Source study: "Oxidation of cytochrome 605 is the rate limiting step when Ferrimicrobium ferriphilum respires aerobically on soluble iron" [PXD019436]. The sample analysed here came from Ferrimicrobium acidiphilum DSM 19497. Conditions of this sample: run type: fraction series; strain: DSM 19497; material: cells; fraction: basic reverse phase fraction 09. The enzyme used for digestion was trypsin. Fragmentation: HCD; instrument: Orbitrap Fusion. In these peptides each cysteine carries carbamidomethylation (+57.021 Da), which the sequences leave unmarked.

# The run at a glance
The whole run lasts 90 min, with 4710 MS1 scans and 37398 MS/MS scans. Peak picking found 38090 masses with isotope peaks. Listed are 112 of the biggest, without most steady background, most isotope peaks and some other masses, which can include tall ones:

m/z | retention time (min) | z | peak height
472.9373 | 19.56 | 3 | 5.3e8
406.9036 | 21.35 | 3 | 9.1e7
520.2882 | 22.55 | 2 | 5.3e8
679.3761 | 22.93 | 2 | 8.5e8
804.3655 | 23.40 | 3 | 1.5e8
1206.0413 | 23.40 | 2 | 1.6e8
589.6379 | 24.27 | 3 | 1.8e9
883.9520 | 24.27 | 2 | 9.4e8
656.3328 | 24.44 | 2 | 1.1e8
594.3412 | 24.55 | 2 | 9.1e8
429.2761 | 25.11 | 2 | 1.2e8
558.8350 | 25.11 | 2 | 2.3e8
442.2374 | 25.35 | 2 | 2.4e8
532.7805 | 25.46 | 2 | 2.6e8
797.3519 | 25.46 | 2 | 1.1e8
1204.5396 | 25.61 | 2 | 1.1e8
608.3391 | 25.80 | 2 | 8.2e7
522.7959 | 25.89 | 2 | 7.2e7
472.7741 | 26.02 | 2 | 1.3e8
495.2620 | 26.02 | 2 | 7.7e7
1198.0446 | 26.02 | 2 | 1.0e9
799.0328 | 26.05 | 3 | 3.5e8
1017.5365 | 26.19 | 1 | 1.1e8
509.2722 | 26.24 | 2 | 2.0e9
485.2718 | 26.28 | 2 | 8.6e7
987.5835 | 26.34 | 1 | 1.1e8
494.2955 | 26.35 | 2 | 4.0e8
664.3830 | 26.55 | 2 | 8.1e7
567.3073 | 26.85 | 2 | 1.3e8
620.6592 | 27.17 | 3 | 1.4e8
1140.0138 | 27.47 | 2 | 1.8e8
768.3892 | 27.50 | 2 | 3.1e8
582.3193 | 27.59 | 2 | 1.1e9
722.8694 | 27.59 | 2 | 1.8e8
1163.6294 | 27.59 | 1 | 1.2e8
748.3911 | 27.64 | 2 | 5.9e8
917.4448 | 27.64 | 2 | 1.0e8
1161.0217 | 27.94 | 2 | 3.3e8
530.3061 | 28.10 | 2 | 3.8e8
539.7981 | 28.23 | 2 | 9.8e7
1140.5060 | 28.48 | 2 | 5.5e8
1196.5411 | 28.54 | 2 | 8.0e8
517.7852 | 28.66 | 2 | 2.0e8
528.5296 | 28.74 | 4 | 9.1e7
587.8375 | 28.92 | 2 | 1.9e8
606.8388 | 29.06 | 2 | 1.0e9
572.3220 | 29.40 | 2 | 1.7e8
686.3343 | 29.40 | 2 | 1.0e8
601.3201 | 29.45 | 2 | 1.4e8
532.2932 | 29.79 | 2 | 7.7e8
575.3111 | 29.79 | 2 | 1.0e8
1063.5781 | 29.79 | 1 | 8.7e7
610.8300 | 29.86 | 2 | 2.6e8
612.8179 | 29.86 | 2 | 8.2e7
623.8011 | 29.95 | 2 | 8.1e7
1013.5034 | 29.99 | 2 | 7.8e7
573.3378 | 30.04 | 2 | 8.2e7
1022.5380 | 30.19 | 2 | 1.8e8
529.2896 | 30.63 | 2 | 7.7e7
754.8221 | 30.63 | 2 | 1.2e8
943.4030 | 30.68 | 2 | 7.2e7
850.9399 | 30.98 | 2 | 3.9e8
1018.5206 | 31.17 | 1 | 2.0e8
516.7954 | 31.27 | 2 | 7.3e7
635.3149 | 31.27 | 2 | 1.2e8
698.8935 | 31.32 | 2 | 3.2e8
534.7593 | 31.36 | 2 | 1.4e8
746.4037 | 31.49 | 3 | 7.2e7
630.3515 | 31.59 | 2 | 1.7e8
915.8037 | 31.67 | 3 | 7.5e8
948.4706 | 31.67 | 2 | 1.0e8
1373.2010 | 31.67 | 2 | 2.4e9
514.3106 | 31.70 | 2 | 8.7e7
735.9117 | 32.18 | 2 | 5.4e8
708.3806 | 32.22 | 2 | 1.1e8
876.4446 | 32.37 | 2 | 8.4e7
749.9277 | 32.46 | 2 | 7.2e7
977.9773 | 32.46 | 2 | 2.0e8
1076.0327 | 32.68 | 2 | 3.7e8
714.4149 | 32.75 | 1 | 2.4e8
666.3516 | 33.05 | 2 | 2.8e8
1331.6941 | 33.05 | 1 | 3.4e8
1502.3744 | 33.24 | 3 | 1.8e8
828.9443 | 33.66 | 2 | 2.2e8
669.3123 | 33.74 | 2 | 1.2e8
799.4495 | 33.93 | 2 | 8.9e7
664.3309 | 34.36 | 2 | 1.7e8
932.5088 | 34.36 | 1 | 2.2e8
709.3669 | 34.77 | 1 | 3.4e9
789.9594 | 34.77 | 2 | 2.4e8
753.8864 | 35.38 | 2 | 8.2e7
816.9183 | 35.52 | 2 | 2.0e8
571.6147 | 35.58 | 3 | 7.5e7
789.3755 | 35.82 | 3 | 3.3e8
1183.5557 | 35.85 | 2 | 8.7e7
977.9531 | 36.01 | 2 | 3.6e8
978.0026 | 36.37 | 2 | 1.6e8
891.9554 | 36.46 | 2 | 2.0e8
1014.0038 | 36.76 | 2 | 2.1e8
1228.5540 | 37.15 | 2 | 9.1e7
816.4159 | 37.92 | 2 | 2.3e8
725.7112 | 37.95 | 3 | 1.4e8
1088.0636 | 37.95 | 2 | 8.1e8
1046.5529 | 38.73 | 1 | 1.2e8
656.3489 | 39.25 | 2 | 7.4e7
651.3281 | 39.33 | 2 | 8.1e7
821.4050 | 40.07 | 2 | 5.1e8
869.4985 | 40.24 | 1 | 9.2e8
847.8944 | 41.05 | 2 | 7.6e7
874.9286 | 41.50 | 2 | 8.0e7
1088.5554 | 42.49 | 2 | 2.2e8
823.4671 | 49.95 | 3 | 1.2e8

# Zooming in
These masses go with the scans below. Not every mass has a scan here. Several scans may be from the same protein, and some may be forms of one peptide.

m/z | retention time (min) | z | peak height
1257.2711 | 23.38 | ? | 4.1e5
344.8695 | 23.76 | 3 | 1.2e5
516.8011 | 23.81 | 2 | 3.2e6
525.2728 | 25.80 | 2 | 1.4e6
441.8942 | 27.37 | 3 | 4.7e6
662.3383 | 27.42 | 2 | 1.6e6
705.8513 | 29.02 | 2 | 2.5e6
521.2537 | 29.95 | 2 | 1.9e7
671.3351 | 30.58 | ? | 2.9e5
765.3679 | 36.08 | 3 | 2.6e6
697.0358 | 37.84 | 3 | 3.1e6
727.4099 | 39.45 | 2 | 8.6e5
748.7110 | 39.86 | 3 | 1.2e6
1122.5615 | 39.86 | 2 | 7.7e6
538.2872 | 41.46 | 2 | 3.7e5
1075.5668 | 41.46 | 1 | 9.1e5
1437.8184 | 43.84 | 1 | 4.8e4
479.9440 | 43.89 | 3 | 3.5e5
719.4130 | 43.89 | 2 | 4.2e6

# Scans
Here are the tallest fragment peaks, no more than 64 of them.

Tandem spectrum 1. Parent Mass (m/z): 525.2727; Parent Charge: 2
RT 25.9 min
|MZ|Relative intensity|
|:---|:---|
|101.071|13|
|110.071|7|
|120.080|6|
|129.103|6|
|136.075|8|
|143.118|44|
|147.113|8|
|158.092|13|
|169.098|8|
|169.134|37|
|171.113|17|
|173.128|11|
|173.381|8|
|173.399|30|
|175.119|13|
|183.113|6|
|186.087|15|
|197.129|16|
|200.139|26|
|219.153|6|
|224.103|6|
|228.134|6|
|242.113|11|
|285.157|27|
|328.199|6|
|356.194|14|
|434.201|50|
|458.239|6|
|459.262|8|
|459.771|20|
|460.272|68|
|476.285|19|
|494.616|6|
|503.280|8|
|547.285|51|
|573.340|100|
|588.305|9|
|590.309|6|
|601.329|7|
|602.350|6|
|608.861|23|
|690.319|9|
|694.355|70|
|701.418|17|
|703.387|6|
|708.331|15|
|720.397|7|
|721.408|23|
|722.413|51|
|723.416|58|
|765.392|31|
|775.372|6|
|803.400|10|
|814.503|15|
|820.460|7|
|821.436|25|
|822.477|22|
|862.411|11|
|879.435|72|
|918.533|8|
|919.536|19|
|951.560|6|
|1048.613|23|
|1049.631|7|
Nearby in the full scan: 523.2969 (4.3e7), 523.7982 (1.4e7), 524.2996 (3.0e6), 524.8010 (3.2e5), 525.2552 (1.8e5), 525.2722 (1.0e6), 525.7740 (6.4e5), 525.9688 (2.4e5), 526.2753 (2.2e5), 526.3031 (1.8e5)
Top hit: AVNAFLGSDR [99%]
Ions assigned:
| m/z | ion |
|---|---|
| 879.435 | y8 |
| 694.355 | y6 |
| 547.285 | y5 |
| 434.201 | y4 |
| 143.118 | a2 |
| 765.392 | y7 |
| 285.157 | b3 |
| 171.113 | b2 |
| 356.194 | b4 |
| 175.119 | y1 |
| 158.092 | y1-NH3 |
| 862.411 | y8-NH3 |
| 328.199 | a4 |
| 120.080 | F immonium |
Looks chimeric with: GTTVAPPHLVVTTGPK, charge 3, m/z 525.64; its peaks: y1 147.113, y6 602.350, y7 701.418, y8 814.503, y9 951.560, y10 1048.613

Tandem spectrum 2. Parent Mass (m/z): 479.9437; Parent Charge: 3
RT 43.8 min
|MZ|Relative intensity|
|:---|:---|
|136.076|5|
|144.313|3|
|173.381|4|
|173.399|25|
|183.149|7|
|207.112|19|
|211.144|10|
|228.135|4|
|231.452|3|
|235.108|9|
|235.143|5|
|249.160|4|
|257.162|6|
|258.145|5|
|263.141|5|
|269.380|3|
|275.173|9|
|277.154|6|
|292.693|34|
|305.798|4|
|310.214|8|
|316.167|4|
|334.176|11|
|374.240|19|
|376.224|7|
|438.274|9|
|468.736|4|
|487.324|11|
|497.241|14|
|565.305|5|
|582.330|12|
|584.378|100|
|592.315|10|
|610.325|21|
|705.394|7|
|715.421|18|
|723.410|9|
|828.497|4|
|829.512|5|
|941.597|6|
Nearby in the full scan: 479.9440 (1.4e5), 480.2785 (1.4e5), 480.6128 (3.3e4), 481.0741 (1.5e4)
Top hit: SFVYLLMPIVQK [99%]
Ions assigned:
| m/z | ion |
|---|---|
| 584.378 | y5 |
| 292.693 | y5++ |
| 610.325 | b5 |
| 207.112 | a2 |
| 374.240 | y3 |
| 715.421 | y6 |
| 497.241 | b4 |
| 582.330 | a5 |
| 334.176 | b3 |
| 487.324 | y4 |
| 211.144 | internal-PI |
| 592.315 | b5-H2O |
| 235.108 | b2 |
| 275.173 | y2 |
| 723.410 | b6 |
| 438.274 | internal-PIVQ |
| 310.214 | internal-PIV |
| 183.149 | internal-PI-CO |
| 376.224 | internal-VYL |
| 705.394 | b6-H2O |
| 941.597 | y8 |
| 277.154 | internal-YL |
| 257.162 | y2-H2O |
| 136.076 | Y immonium |
| 258.145 | y2-NH3 |
| 235.143 | internal-VY-CO |
| 263.141 | internal-VY |
| 249.160 | internal-YL-CO |
| 828.497 | y7 |
| 316.167 | b3-H2O |
| 228.135 | internal-VQ |

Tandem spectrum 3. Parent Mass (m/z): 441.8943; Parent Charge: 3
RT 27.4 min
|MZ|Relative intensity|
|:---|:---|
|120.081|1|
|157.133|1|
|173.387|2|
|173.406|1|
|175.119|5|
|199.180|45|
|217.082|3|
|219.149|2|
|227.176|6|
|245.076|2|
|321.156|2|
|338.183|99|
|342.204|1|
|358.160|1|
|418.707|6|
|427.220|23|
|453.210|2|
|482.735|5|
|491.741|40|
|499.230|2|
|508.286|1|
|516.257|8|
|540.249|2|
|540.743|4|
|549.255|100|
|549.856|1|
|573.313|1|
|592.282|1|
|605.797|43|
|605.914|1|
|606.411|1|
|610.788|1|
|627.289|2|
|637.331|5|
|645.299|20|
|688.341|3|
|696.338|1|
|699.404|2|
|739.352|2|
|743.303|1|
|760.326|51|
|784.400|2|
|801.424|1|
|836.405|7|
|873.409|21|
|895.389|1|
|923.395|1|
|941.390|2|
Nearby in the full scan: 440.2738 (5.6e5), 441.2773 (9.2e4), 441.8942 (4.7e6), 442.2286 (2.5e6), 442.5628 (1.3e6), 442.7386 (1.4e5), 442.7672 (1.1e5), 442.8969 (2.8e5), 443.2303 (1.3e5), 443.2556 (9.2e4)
Top hit: LIDEPFRDYR [99%]
Ions assigned:
| m/z | ion |
|---|---|
| 549.255 | y8++ |
| 338.183 | y2 |
| 199.180 | a2 |
| 605.797 | y9++ |
| 491.741 | y7++ |
| 427.220 | y6++ |
| 516.257 | internal-PFRD |
| 836.405 | y6-NH3 |
| 418.707 | y6-NH3++ |
| 227.176 | b2 |
| 482.735 | y7-H2O++ |
| 175.119 | y1 |
| 540.743 | y8-NH3++ |
| 217.082 | internal-DE-CO |
| 540.249 | y8-H2O++ |
| 739.352 | y5-NH3 |
| 321.156 | y2-NH3 |
| 453.210 | y3 |
| 245.076 | internal-DE |
| 592.282 | y4-NH3 |
| 120.081 | F immonium |
| 342.204 | b3 |
| 358.160 | internal-IDE |

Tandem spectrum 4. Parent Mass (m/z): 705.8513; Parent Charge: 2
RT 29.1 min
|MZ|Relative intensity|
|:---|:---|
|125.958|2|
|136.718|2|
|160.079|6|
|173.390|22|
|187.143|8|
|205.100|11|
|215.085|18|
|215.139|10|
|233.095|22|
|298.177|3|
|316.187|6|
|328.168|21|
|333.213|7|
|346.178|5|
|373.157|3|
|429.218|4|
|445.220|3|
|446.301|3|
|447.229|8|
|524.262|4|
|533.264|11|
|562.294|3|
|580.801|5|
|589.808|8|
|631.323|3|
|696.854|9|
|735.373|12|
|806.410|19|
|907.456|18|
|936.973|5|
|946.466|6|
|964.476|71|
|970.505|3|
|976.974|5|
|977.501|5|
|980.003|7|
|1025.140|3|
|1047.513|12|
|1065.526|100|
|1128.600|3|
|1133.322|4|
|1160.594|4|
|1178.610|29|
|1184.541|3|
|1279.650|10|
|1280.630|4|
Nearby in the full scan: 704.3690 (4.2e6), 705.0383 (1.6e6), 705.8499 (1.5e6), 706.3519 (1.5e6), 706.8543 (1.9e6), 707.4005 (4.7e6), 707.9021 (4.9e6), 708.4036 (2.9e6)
Top hit: MTITGTACELSVK [99%]
Ions assigned:
| m/z | ion |
|---|---|
| 1065.526 | y10 |
| 964.476 | y9 |
| 1178.610 | y11 |
| 233.095 | b2 |
| 328.168 | b3-H2O |
| 806.410 | y7 |
| 215.085 | b2-H2O |
| 907.456 | y8 |
| 1047.513 | y10-H2O |
| 735.373 | y6 |
| 533.264 | y10++ |
| 205.100 | a2 |
| 215.139 | internal-TI |
| 1279.650 | y12 |
| 696.854 | precursor-H2O++ |
| 589.808 | y11++ |
| 187.143 | internal-TI-CO |
| 447.229 | b4 |
| 333.213 | y3 |
| 946.466 | y9-H2O |
| 316.187 | y3-NH3 |
| 346.178 | b3 |
| 580.801 | y11-H2O++ |
| 524.262 | y10-H2O++ |
| 429.218 | b4-H2O |
| 1160.594 | y11-H2O |
| 631.323 | y12-H2O++ |
| 445.220 | y8-H2O++ |
| 446.301 | y4 |

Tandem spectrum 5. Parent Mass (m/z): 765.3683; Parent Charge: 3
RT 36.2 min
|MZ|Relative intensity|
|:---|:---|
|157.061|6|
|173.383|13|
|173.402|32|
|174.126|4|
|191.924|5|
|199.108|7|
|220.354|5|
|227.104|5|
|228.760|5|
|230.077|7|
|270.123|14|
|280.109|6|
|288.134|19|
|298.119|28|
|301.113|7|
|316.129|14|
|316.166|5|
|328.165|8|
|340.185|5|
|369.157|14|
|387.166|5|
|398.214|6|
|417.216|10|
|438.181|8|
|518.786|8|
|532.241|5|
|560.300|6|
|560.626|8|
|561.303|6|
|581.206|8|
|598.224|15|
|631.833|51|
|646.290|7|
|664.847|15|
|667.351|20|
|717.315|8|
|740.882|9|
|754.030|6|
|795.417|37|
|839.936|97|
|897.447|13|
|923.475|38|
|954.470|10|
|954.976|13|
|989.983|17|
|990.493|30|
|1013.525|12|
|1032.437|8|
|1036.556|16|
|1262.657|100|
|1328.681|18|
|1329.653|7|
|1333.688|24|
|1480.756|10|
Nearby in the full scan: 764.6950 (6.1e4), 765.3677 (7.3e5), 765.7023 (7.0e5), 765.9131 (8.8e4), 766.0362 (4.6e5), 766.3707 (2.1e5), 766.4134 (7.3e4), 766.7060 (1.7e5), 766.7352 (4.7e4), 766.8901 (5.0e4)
Top hit: EWANDPTFAPELGAPHWVEK [99%]
Ions assigned:
| m/z | ion |
|---|---|
| 1262.657 | y11 |
| 839.936 | y15++ |
| 631.833 | y11++ |
| 923.475 | y8 |
| 795.417 | y6 |
| 990.493 | y18++ M+1 |
| 298.119 | b2-H2O |
| 1333.688 | y12 |
| 667.351 | y12++ |
| 288.134 | a2 |
| 989.983 | y18++ |
| 1036.556 | y9 |
| 598.224 | b5-H2O |
| 369.157 | b3-H2O |
| 316.129 | b2 |
| 954.976 | y17++ M+1 |
| 897.447 | y16++ |
| 417.216 | internal-PTFA |
| 954.470 | y17++ |
| 1480.756 | y13 |
| 740.882 | y13++ |
| 1032.437 | b9 |
| 518.786 | y9++ |
| 230.077 | internal-ND |
| 301.113 | internal-AND |
| 199.108 | internal-PT |
| 561.303 | y4 |
| 398.214 | y6++ |
| 316.166 | internal-FAP |
| 227.104 | internal-PE |
| 340.185 | internal-PEL |
| 387.166 | b3 |

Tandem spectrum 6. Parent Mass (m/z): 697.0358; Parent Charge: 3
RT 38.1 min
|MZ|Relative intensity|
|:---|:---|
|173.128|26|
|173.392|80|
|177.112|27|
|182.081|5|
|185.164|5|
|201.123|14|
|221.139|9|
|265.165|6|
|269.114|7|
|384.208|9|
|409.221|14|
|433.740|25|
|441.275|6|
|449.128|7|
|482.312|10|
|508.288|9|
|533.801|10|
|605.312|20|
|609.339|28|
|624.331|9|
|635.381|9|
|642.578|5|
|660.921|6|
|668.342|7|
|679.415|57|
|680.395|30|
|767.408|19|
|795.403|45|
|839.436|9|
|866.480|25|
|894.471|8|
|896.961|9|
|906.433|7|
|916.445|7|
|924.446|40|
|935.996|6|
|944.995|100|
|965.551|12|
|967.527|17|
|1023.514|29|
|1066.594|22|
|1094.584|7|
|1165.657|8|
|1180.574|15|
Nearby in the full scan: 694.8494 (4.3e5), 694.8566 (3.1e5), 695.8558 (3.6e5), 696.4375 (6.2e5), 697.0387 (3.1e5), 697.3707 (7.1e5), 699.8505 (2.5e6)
Top hit: SLPGERVEVVVEDATVSFR [90%]
Ions assigned:
| m/z | ion |
|---|---|
| 944.995 | y17++ |
| 795.403 | y7 |
| 924.446 | y8 |
| 1023.514 | y9 |
| 609.339 | y5 |
| 173.128 | a2 |
| 1066.594 | b10 |
| 967.527 | b9 |
| 201.123 | b2 |
| 409.221 | y3 |
| 533.801 | b10++ |
| 508.288 | y4 |
| 1165.657 | b11 |
| 906.433 | y8-H2O |
| 668.342 | internal-PGERVE |
| 935.996 | y17-H2O++ |

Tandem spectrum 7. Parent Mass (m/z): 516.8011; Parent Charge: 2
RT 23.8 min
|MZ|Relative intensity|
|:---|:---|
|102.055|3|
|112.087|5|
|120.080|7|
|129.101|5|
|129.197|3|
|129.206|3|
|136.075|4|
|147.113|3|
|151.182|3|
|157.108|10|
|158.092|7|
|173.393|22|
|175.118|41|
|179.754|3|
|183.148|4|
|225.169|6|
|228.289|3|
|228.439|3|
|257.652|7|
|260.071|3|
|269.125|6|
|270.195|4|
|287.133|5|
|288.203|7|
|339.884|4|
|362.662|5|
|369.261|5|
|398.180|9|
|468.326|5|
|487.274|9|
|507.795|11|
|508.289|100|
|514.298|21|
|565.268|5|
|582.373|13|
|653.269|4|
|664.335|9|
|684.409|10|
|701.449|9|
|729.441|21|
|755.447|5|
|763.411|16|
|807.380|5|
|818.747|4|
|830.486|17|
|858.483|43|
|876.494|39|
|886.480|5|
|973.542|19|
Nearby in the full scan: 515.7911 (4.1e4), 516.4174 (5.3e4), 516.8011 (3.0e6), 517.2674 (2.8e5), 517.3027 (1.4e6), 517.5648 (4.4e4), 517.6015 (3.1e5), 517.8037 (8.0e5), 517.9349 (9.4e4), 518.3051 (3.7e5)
Top hit: RLVVGGFER [99%]
Ions assigned:
| m/z | ion |
|---|---|
| 508.289 | precursor-NH3++ |
| 858.483 | b8 |
| 175.118 | y1 |
| 876.494 | y8 |
| 729.441 | b7 |
| 830.486 | a8 |
| 763.411 | y7 |
| 582.373 | b6 |
| 507.795 | precursor-H2O++ |
| 157.108 | y1-H2O |
| 664.335 | y6 |
| 701.449 | a7 |
| 120.080 | F immonium |
| 158.092 | y1-NH3 |
| 468.326 | b4 |
| 287.133 | y2-NH3 |
| 565.268 | y5 |
| 112.087 | R-NH3 immonium |
| 369.261 | b3 |
| 270.195 | b2 |
| 102.055 | E immonium |

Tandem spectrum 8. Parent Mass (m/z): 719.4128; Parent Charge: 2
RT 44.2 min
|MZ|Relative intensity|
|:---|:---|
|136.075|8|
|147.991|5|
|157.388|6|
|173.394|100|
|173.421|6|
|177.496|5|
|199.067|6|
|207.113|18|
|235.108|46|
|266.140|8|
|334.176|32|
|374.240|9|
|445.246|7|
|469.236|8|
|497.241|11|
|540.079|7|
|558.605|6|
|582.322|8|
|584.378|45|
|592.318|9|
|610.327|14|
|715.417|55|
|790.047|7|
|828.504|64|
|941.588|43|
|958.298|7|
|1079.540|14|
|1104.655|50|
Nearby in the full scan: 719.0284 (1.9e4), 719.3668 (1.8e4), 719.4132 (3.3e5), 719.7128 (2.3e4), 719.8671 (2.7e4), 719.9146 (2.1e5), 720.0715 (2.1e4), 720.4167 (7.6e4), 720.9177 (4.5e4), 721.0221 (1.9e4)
Same neutral mass as scan 2, in a different charge state and at about the same time. Recurring here: scan 2's b3, b4, b5, y3, y5, y6, y7 and y8.
Top hit: SFVYLLMPIVQK [99%]
Ions assigned:
| m/z | ion |
|---|---|
| 828.504 | y7 |
| 715.417 | y6 |
| 1104.655 | y9 |
| 235.108 | b2 |
| 584.378 | y5 |
| 941.588 | y8 |
| 334.176 | b3 |
| 207.113 | a2 |
| 610.327 | b5 |
| 497.241 | b4 |
| 592.318 | b5-H2O |
| 374.240 | y3 |
| 136.075 | Y immonium |

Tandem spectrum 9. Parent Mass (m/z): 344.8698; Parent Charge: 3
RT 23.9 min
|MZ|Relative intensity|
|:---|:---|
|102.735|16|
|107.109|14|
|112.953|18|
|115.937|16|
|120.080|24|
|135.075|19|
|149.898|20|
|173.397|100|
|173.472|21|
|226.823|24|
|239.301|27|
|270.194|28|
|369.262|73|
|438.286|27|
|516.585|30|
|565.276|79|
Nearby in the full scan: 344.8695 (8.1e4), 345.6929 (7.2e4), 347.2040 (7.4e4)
Same neutral mass as scan 7, in a different charge state and at about the same time. The peaks in common include scan 7's b2, b3 and y5.
Top hit: RLVVGGFER [90%]
Ions assigned:
| m/z | ion |
|---|---|
| 565.276 | y5 |
| 369.262 | b3 |
| 270.194 | b2 |
| 120.080 | F immonium |

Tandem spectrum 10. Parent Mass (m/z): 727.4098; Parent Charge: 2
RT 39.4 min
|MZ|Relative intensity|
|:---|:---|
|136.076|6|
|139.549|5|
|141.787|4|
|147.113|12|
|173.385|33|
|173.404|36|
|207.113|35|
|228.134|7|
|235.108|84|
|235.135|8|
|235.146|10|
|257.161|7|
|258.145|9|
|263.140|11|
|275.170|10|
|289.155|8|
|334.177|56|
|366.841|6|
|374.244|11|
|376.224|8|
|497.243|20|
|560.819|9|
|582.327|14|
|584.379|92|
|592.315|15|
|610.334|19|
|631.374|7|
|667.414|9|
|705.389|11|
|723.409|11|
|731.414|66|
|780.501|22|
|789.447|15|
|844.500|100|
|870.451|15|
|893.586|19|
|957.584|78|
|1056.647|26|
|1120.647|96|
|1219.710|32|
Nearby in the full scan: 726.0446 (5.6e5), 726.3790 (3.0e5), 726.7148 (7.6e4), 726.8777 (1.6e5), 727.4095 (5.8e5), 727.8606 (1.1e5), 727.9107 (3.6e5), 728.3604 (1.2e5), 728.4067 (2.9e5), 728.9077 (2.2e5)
Against scan 8, this peptide measures about 15.99 Da heavier. Recurring here: that scan's b2, b3, b4, b5, y3 and y5. Moved by the same mass: that scan's y6 to 731.414, y7 to 844.500, y8 to 957.584, y9 to 1120.647.
Top hit: SFVYLLM(ox)PIVQK [99%]
Ions assigned:
| m/z | ion |
|---|---|
| 844.500 | y7 |
| 1120.647 | y9 |
| 584.379 | y5 |
| 235.108 | b2 |
| 957.584 | y8 |
| 731.414 | y6 |
| 334.177 | b3 |
| 207.113 | a2 |
| 1219.710 | y10 |
| 1056.647 | y9-CH4SO |
| 780.501 | y7-CH4SO |
| 497.243 | b4 |
| 893.586 | y8-CH4SO |
| 610.334 | b5 |
| 592.315 | b5-H2O |
| 870.451 | b7 |
| 582.327 | a5 |
| 147.113 | y1 |
| 723.409 | b6 |
| 263.140 | internal-VY |
| 374.244 | y3 |
| 705.389 | b6-H2O |
| 275.170 | y2 |
| 235.146 | internal-VY-CO |
| 258.145 | y2-NH3 |
| 667.414 | y6-CH4SO |
| 560.819 | y9++ |
| 376.224 | internal-VYL |
| 257.161 | y2-H2O |
| 228.134 | internal-VQ |
| 136.076 | Y immonium |

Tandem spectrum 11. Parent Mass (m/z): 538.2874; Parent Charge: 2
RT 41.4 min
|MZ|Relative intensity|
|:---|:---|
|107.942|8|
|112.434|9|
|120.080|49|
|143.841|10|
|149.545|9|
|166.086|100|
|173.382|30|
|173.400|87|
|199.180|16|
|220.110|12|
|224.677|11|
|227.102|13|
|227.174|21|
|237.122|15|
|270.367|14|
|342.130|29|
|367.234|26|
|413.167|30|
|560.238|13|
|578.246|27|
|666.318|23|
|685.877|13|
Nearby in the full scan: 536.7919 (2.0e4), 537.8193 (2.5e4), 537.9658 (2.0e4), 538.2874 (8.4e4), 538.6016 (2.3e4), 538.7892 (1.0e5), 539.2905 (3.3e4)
Top hit: LLLSAPEDAF [85%]
Ions assigned:
| m/z | ion |
|---|---|
| 166.086 | y1 |
| 120.080 | F immonium |
| 413.167 | internal-APED |
| 342.130 | internal-PED |
| 578.246 | y5 |
| 227.174 | b2 |
| 199.180 | a2 |
| 237.122 | y2 |
| 227.102 | internal-PE |
| 560.238 | y5-H2O |

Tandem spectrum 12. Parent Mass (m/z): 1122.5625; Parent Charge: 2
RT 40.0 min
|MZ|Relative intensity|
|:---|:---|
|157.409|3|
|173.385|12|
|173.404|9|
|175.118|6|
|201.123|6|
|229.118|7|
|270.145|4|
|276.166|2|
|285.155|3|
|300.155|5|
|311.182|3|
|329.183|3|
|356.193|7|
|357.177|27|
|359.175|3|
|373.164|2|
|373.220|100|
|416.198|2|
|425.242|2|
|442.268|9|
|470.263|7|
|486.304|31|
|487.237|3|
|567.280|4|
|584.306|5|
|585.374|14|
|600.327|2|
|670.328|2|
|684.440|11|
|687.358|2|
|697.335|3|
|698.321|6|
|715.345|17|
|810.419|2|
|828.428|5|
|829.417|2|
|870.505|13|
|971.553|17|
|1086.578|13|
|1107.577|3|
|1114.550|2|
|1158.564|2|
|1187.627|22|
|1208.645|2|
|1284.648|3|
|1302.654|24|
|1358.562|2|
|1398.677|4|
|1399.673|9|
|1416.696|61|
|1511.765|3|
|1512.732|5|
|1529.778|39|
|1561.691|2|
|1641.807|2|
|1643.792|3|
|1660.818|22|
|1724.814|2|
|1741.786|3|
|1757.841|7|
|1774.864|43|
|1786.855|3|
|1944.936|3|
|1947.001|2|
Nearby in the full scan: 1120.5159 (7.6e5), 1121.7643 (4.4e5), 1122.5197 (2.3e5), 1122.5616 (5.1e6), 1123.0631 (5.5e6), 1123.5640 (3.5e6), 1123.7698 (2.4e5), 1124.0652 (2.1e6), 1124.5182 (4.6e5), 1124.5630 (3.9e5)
Top hit: DIAGINMLNDTDTGEVVIPTR [99%]
Ions assigned:
| m/z | ion |
|---|---|
| 373.220 | y3 |
| 1416.696 | y13 |
| 1774.864 | y16 |
| 1529.778 | y14 |
| 486.304 | y4 |
| 357.177 | b4 |
| 1302.654 | y12 |
| 1187.627 | y11 |
| 1660.818 | y15 |
| 715.345 | b7 |
| 971.553 | y9 |
| 585.374 | y5 |
| 870.505 | y8 |
| 1086.578 | y10 |
| 684.440 | y6 |
| 442.268 | a5 |
| 1399.673 | y13-NH3 |
| 1757.841 | y16-NH3 |
| 229.118 | b2 |
| 356.193 | y3-NH3 |
| 470.263 | b5 |
| 175.118 | y1 |
| 201.123 | a2 |
| 698.321 | b7-NH3 |
| 300.155 | b3 |
| 828.428 | b8 |
| 584.306 | b6 |
| 567.280 | b6-NH3 |
| 1398.677 | y13-H2O |
| 697.335 | b7-H2O |
| 1284.648 | y12-H2O |
| 285.155 | internal-GIN |
| 1741.786 | b17-NH3 |
| 359.175 | internal-INM |
| 1643.792 | y15-NH3 |
| 329.183 | a4 |
| 1511.765 | y14-H2O |
| 810.419 | b8-H2O |
| 416.198 | internal-GINM |
| 276.166 | y2 |

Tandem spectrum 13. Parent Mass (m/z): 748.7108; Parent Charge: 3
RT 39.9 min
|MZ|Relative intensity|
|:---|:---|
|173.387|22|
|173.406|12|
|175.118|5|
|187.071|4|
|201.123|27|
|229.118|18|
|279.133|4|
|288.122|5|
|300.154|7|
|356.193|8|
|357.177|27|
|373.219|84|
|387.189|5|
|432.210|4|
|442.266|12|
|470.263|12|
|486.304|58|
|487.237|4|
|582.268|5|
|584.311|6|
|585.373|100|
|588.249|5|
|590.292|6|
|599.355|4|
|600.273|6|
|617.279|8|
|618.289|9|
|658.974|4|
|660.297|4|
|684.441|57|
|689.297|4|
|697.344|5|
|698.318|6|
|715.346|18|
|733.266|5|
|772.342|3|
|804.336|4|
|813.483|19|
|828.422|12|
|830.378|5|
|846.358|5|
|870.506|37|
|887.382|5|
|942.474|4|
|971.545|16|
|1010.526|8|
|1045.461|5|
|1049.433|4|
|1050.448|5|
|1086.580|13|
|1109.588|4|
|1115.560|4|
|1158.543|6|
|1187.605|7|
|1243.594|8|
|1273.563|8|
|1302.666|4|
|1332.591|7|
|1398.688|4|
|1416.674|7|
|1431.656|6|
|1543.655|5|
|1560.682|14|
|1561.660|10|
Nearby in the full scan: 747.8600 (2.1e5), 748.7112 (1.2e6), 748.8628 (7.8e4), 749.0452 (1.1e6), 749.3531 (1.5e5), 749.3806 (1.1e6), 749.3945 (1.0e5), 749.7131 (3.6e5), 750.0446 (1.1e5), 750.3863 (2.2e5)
The same neutral mass as scan 12, in a different charge state and at about the same time. The peaks in common include that scan's y5, y6, y8, y9, y10, y11, y12 and y13.
Top hit: DIAGINMLNDTDTGEVVIPTR [99%]
Ions assigned:
| m/z | ion |
|---|---|
| 585.373 | y5 |
| 373.219 | y3 |
| 486.304 | y4 |
| 684.441 | y6 |
| 870.506 | y8 |
| 357.177 | b4 |
| 201.123 | a2 |
| 813.483 | y7 |
| 715.346 | b7 |
| 229.118 | b2 |
| 971.545 | y9 |
| 1560.682 | b15 |
| 1086.580 | y10 |
| 442.266 | a5 |
| 470.263 | b5 |
| 828.422 | b8 |
| 1273.563 | b12 |
| 356.193 | y3-NH3 |
| 1416.674 | y13 |
| 1187.605 | y11 |
| 300.154 | b3 |
| 1158.543 | b11 |
| 1431.656 | b14 |
| 584.311 | b6 |
| 698.318 | b7-NH3 |
| 1543.655 | b15-NH3 |
| 387.189 | internal-TGEV |
| 175.118 | y1 |
| 697.344 | b7-H2O |
| 288.122 | internal-TGE |
| 1398.688 | y13-H2O |
| 1302.666 | y12 |
| 187.071 | internal-GE |
| 942.474 | b9 |

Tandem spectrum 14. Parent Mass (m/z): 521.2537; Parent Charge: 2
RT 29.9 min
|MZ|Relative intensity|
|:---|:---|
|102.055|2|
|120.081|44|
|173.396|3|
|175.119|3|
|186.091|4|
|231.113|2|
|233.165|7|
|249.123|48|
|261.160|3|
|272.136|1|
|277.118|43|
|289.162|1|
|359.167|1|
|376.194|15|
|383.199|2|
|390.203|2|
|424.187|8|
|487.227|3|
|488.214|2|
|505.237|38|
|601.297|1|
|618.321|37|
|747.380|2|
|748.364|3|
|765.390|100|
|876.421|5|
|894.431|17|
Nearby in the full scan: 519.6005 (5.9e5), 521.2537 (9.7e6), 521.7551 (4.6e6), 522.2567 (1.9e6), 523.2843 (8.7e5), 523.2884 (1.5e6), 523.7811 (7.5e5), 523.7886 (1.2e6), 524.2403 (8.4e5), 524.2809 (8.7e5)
Top hit: FEFLESNR [99%]
Ions assigned:
| m/z | ion |
|---|---|
| 765.390 | y6 |
| 249.123 | a2 |
| 120.081 | F immonium |
| 277.118 | b2 |
| 505.237 | y4 |
| 618.321 | y5 |
| 894.431 | y7 |
| 376.194 | y3 |
| 424.187 | b3 |
| 233.165 | internal-FL-CO |
| 876.421 | y7-H2O |
| 261.160 | internal-FL |
| 175.119 | y1 |
| 748.364 | y6-NH3 |
| 487.227 | y4-H2O |
| 102.055 | E immonium |
| 383.199 | y6++ |
| 488.214 | y4-NH3 |
| 390.203 | internal-EFL |
| 747.380 | y6-H2O |
| 359.167 | y3-NH3 |
| 289.162 | y2 |
| 272.136 | y2-NH3 |
| 601.297 | y5-NH3 |

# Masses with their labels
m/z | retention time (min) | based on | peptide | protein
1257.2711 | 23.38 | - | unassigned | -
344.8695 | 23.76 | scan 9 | RLVVGGFER | lysS
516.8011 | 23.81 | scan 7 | RLVVGGFER | lysS
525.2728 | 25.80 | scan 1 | AVNAFLGSDR | argF
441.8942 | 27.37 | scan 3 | LIDEPFRDYR | dnaN
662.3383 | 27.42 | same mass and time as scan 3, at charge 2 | LIDEPFRDYR | dnaN
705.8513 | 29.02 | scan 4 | MTITGTACELSVK | dnaN
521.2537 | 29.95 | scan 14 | FEFLESNR | dnaN
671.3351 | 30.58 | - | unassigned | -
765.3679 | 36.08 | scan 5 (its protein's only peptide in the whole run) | EWANDPTFAPELGAPHWVEK | mca1 (rests on one peptide)
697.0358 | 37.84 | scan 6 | SLPGERVEVVVEDATVSFR | dnaN
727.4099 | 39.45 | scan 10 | SFVYLLM(ox)PIVQK | dnaN
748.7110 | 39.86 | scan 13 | DIAGINMLNDTDTGEVVIPTR | dnaN
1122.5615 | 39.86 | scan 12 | DIAGINMLNDTDTGEVVIPTR | dnaN
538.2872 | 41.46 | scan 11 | LLLSAPEDAF | argF
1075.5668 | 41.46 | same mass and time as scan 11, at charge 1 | LLLSAPEDAF | argF
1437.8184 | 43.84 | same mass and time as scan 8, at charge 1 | SFVYLLMPIVQK | dnaN
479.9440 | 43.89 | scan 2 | SFVYLLMPIVQK | dnaN
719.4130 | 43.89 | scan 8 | SFVYLLMPIVQK | dnaN

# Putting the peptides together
- Scans 1 and 11: 2 peptides of Ornithine carbamoyltransferase (argF, A0A0D8FQV4). These scans cover residues 101-110 and 335-344 of its 391 residues.
- Scans 2, 3, 4, 6, 8, 10, 12, 13 and 14: 6 peptides of DNA polymerase III subunit beta (dnaN, A0A0D8FT37). These scans cover residues 76-94, 175-195, 235-244, 284-296, 339-346 and 357-368 of its 368 residues.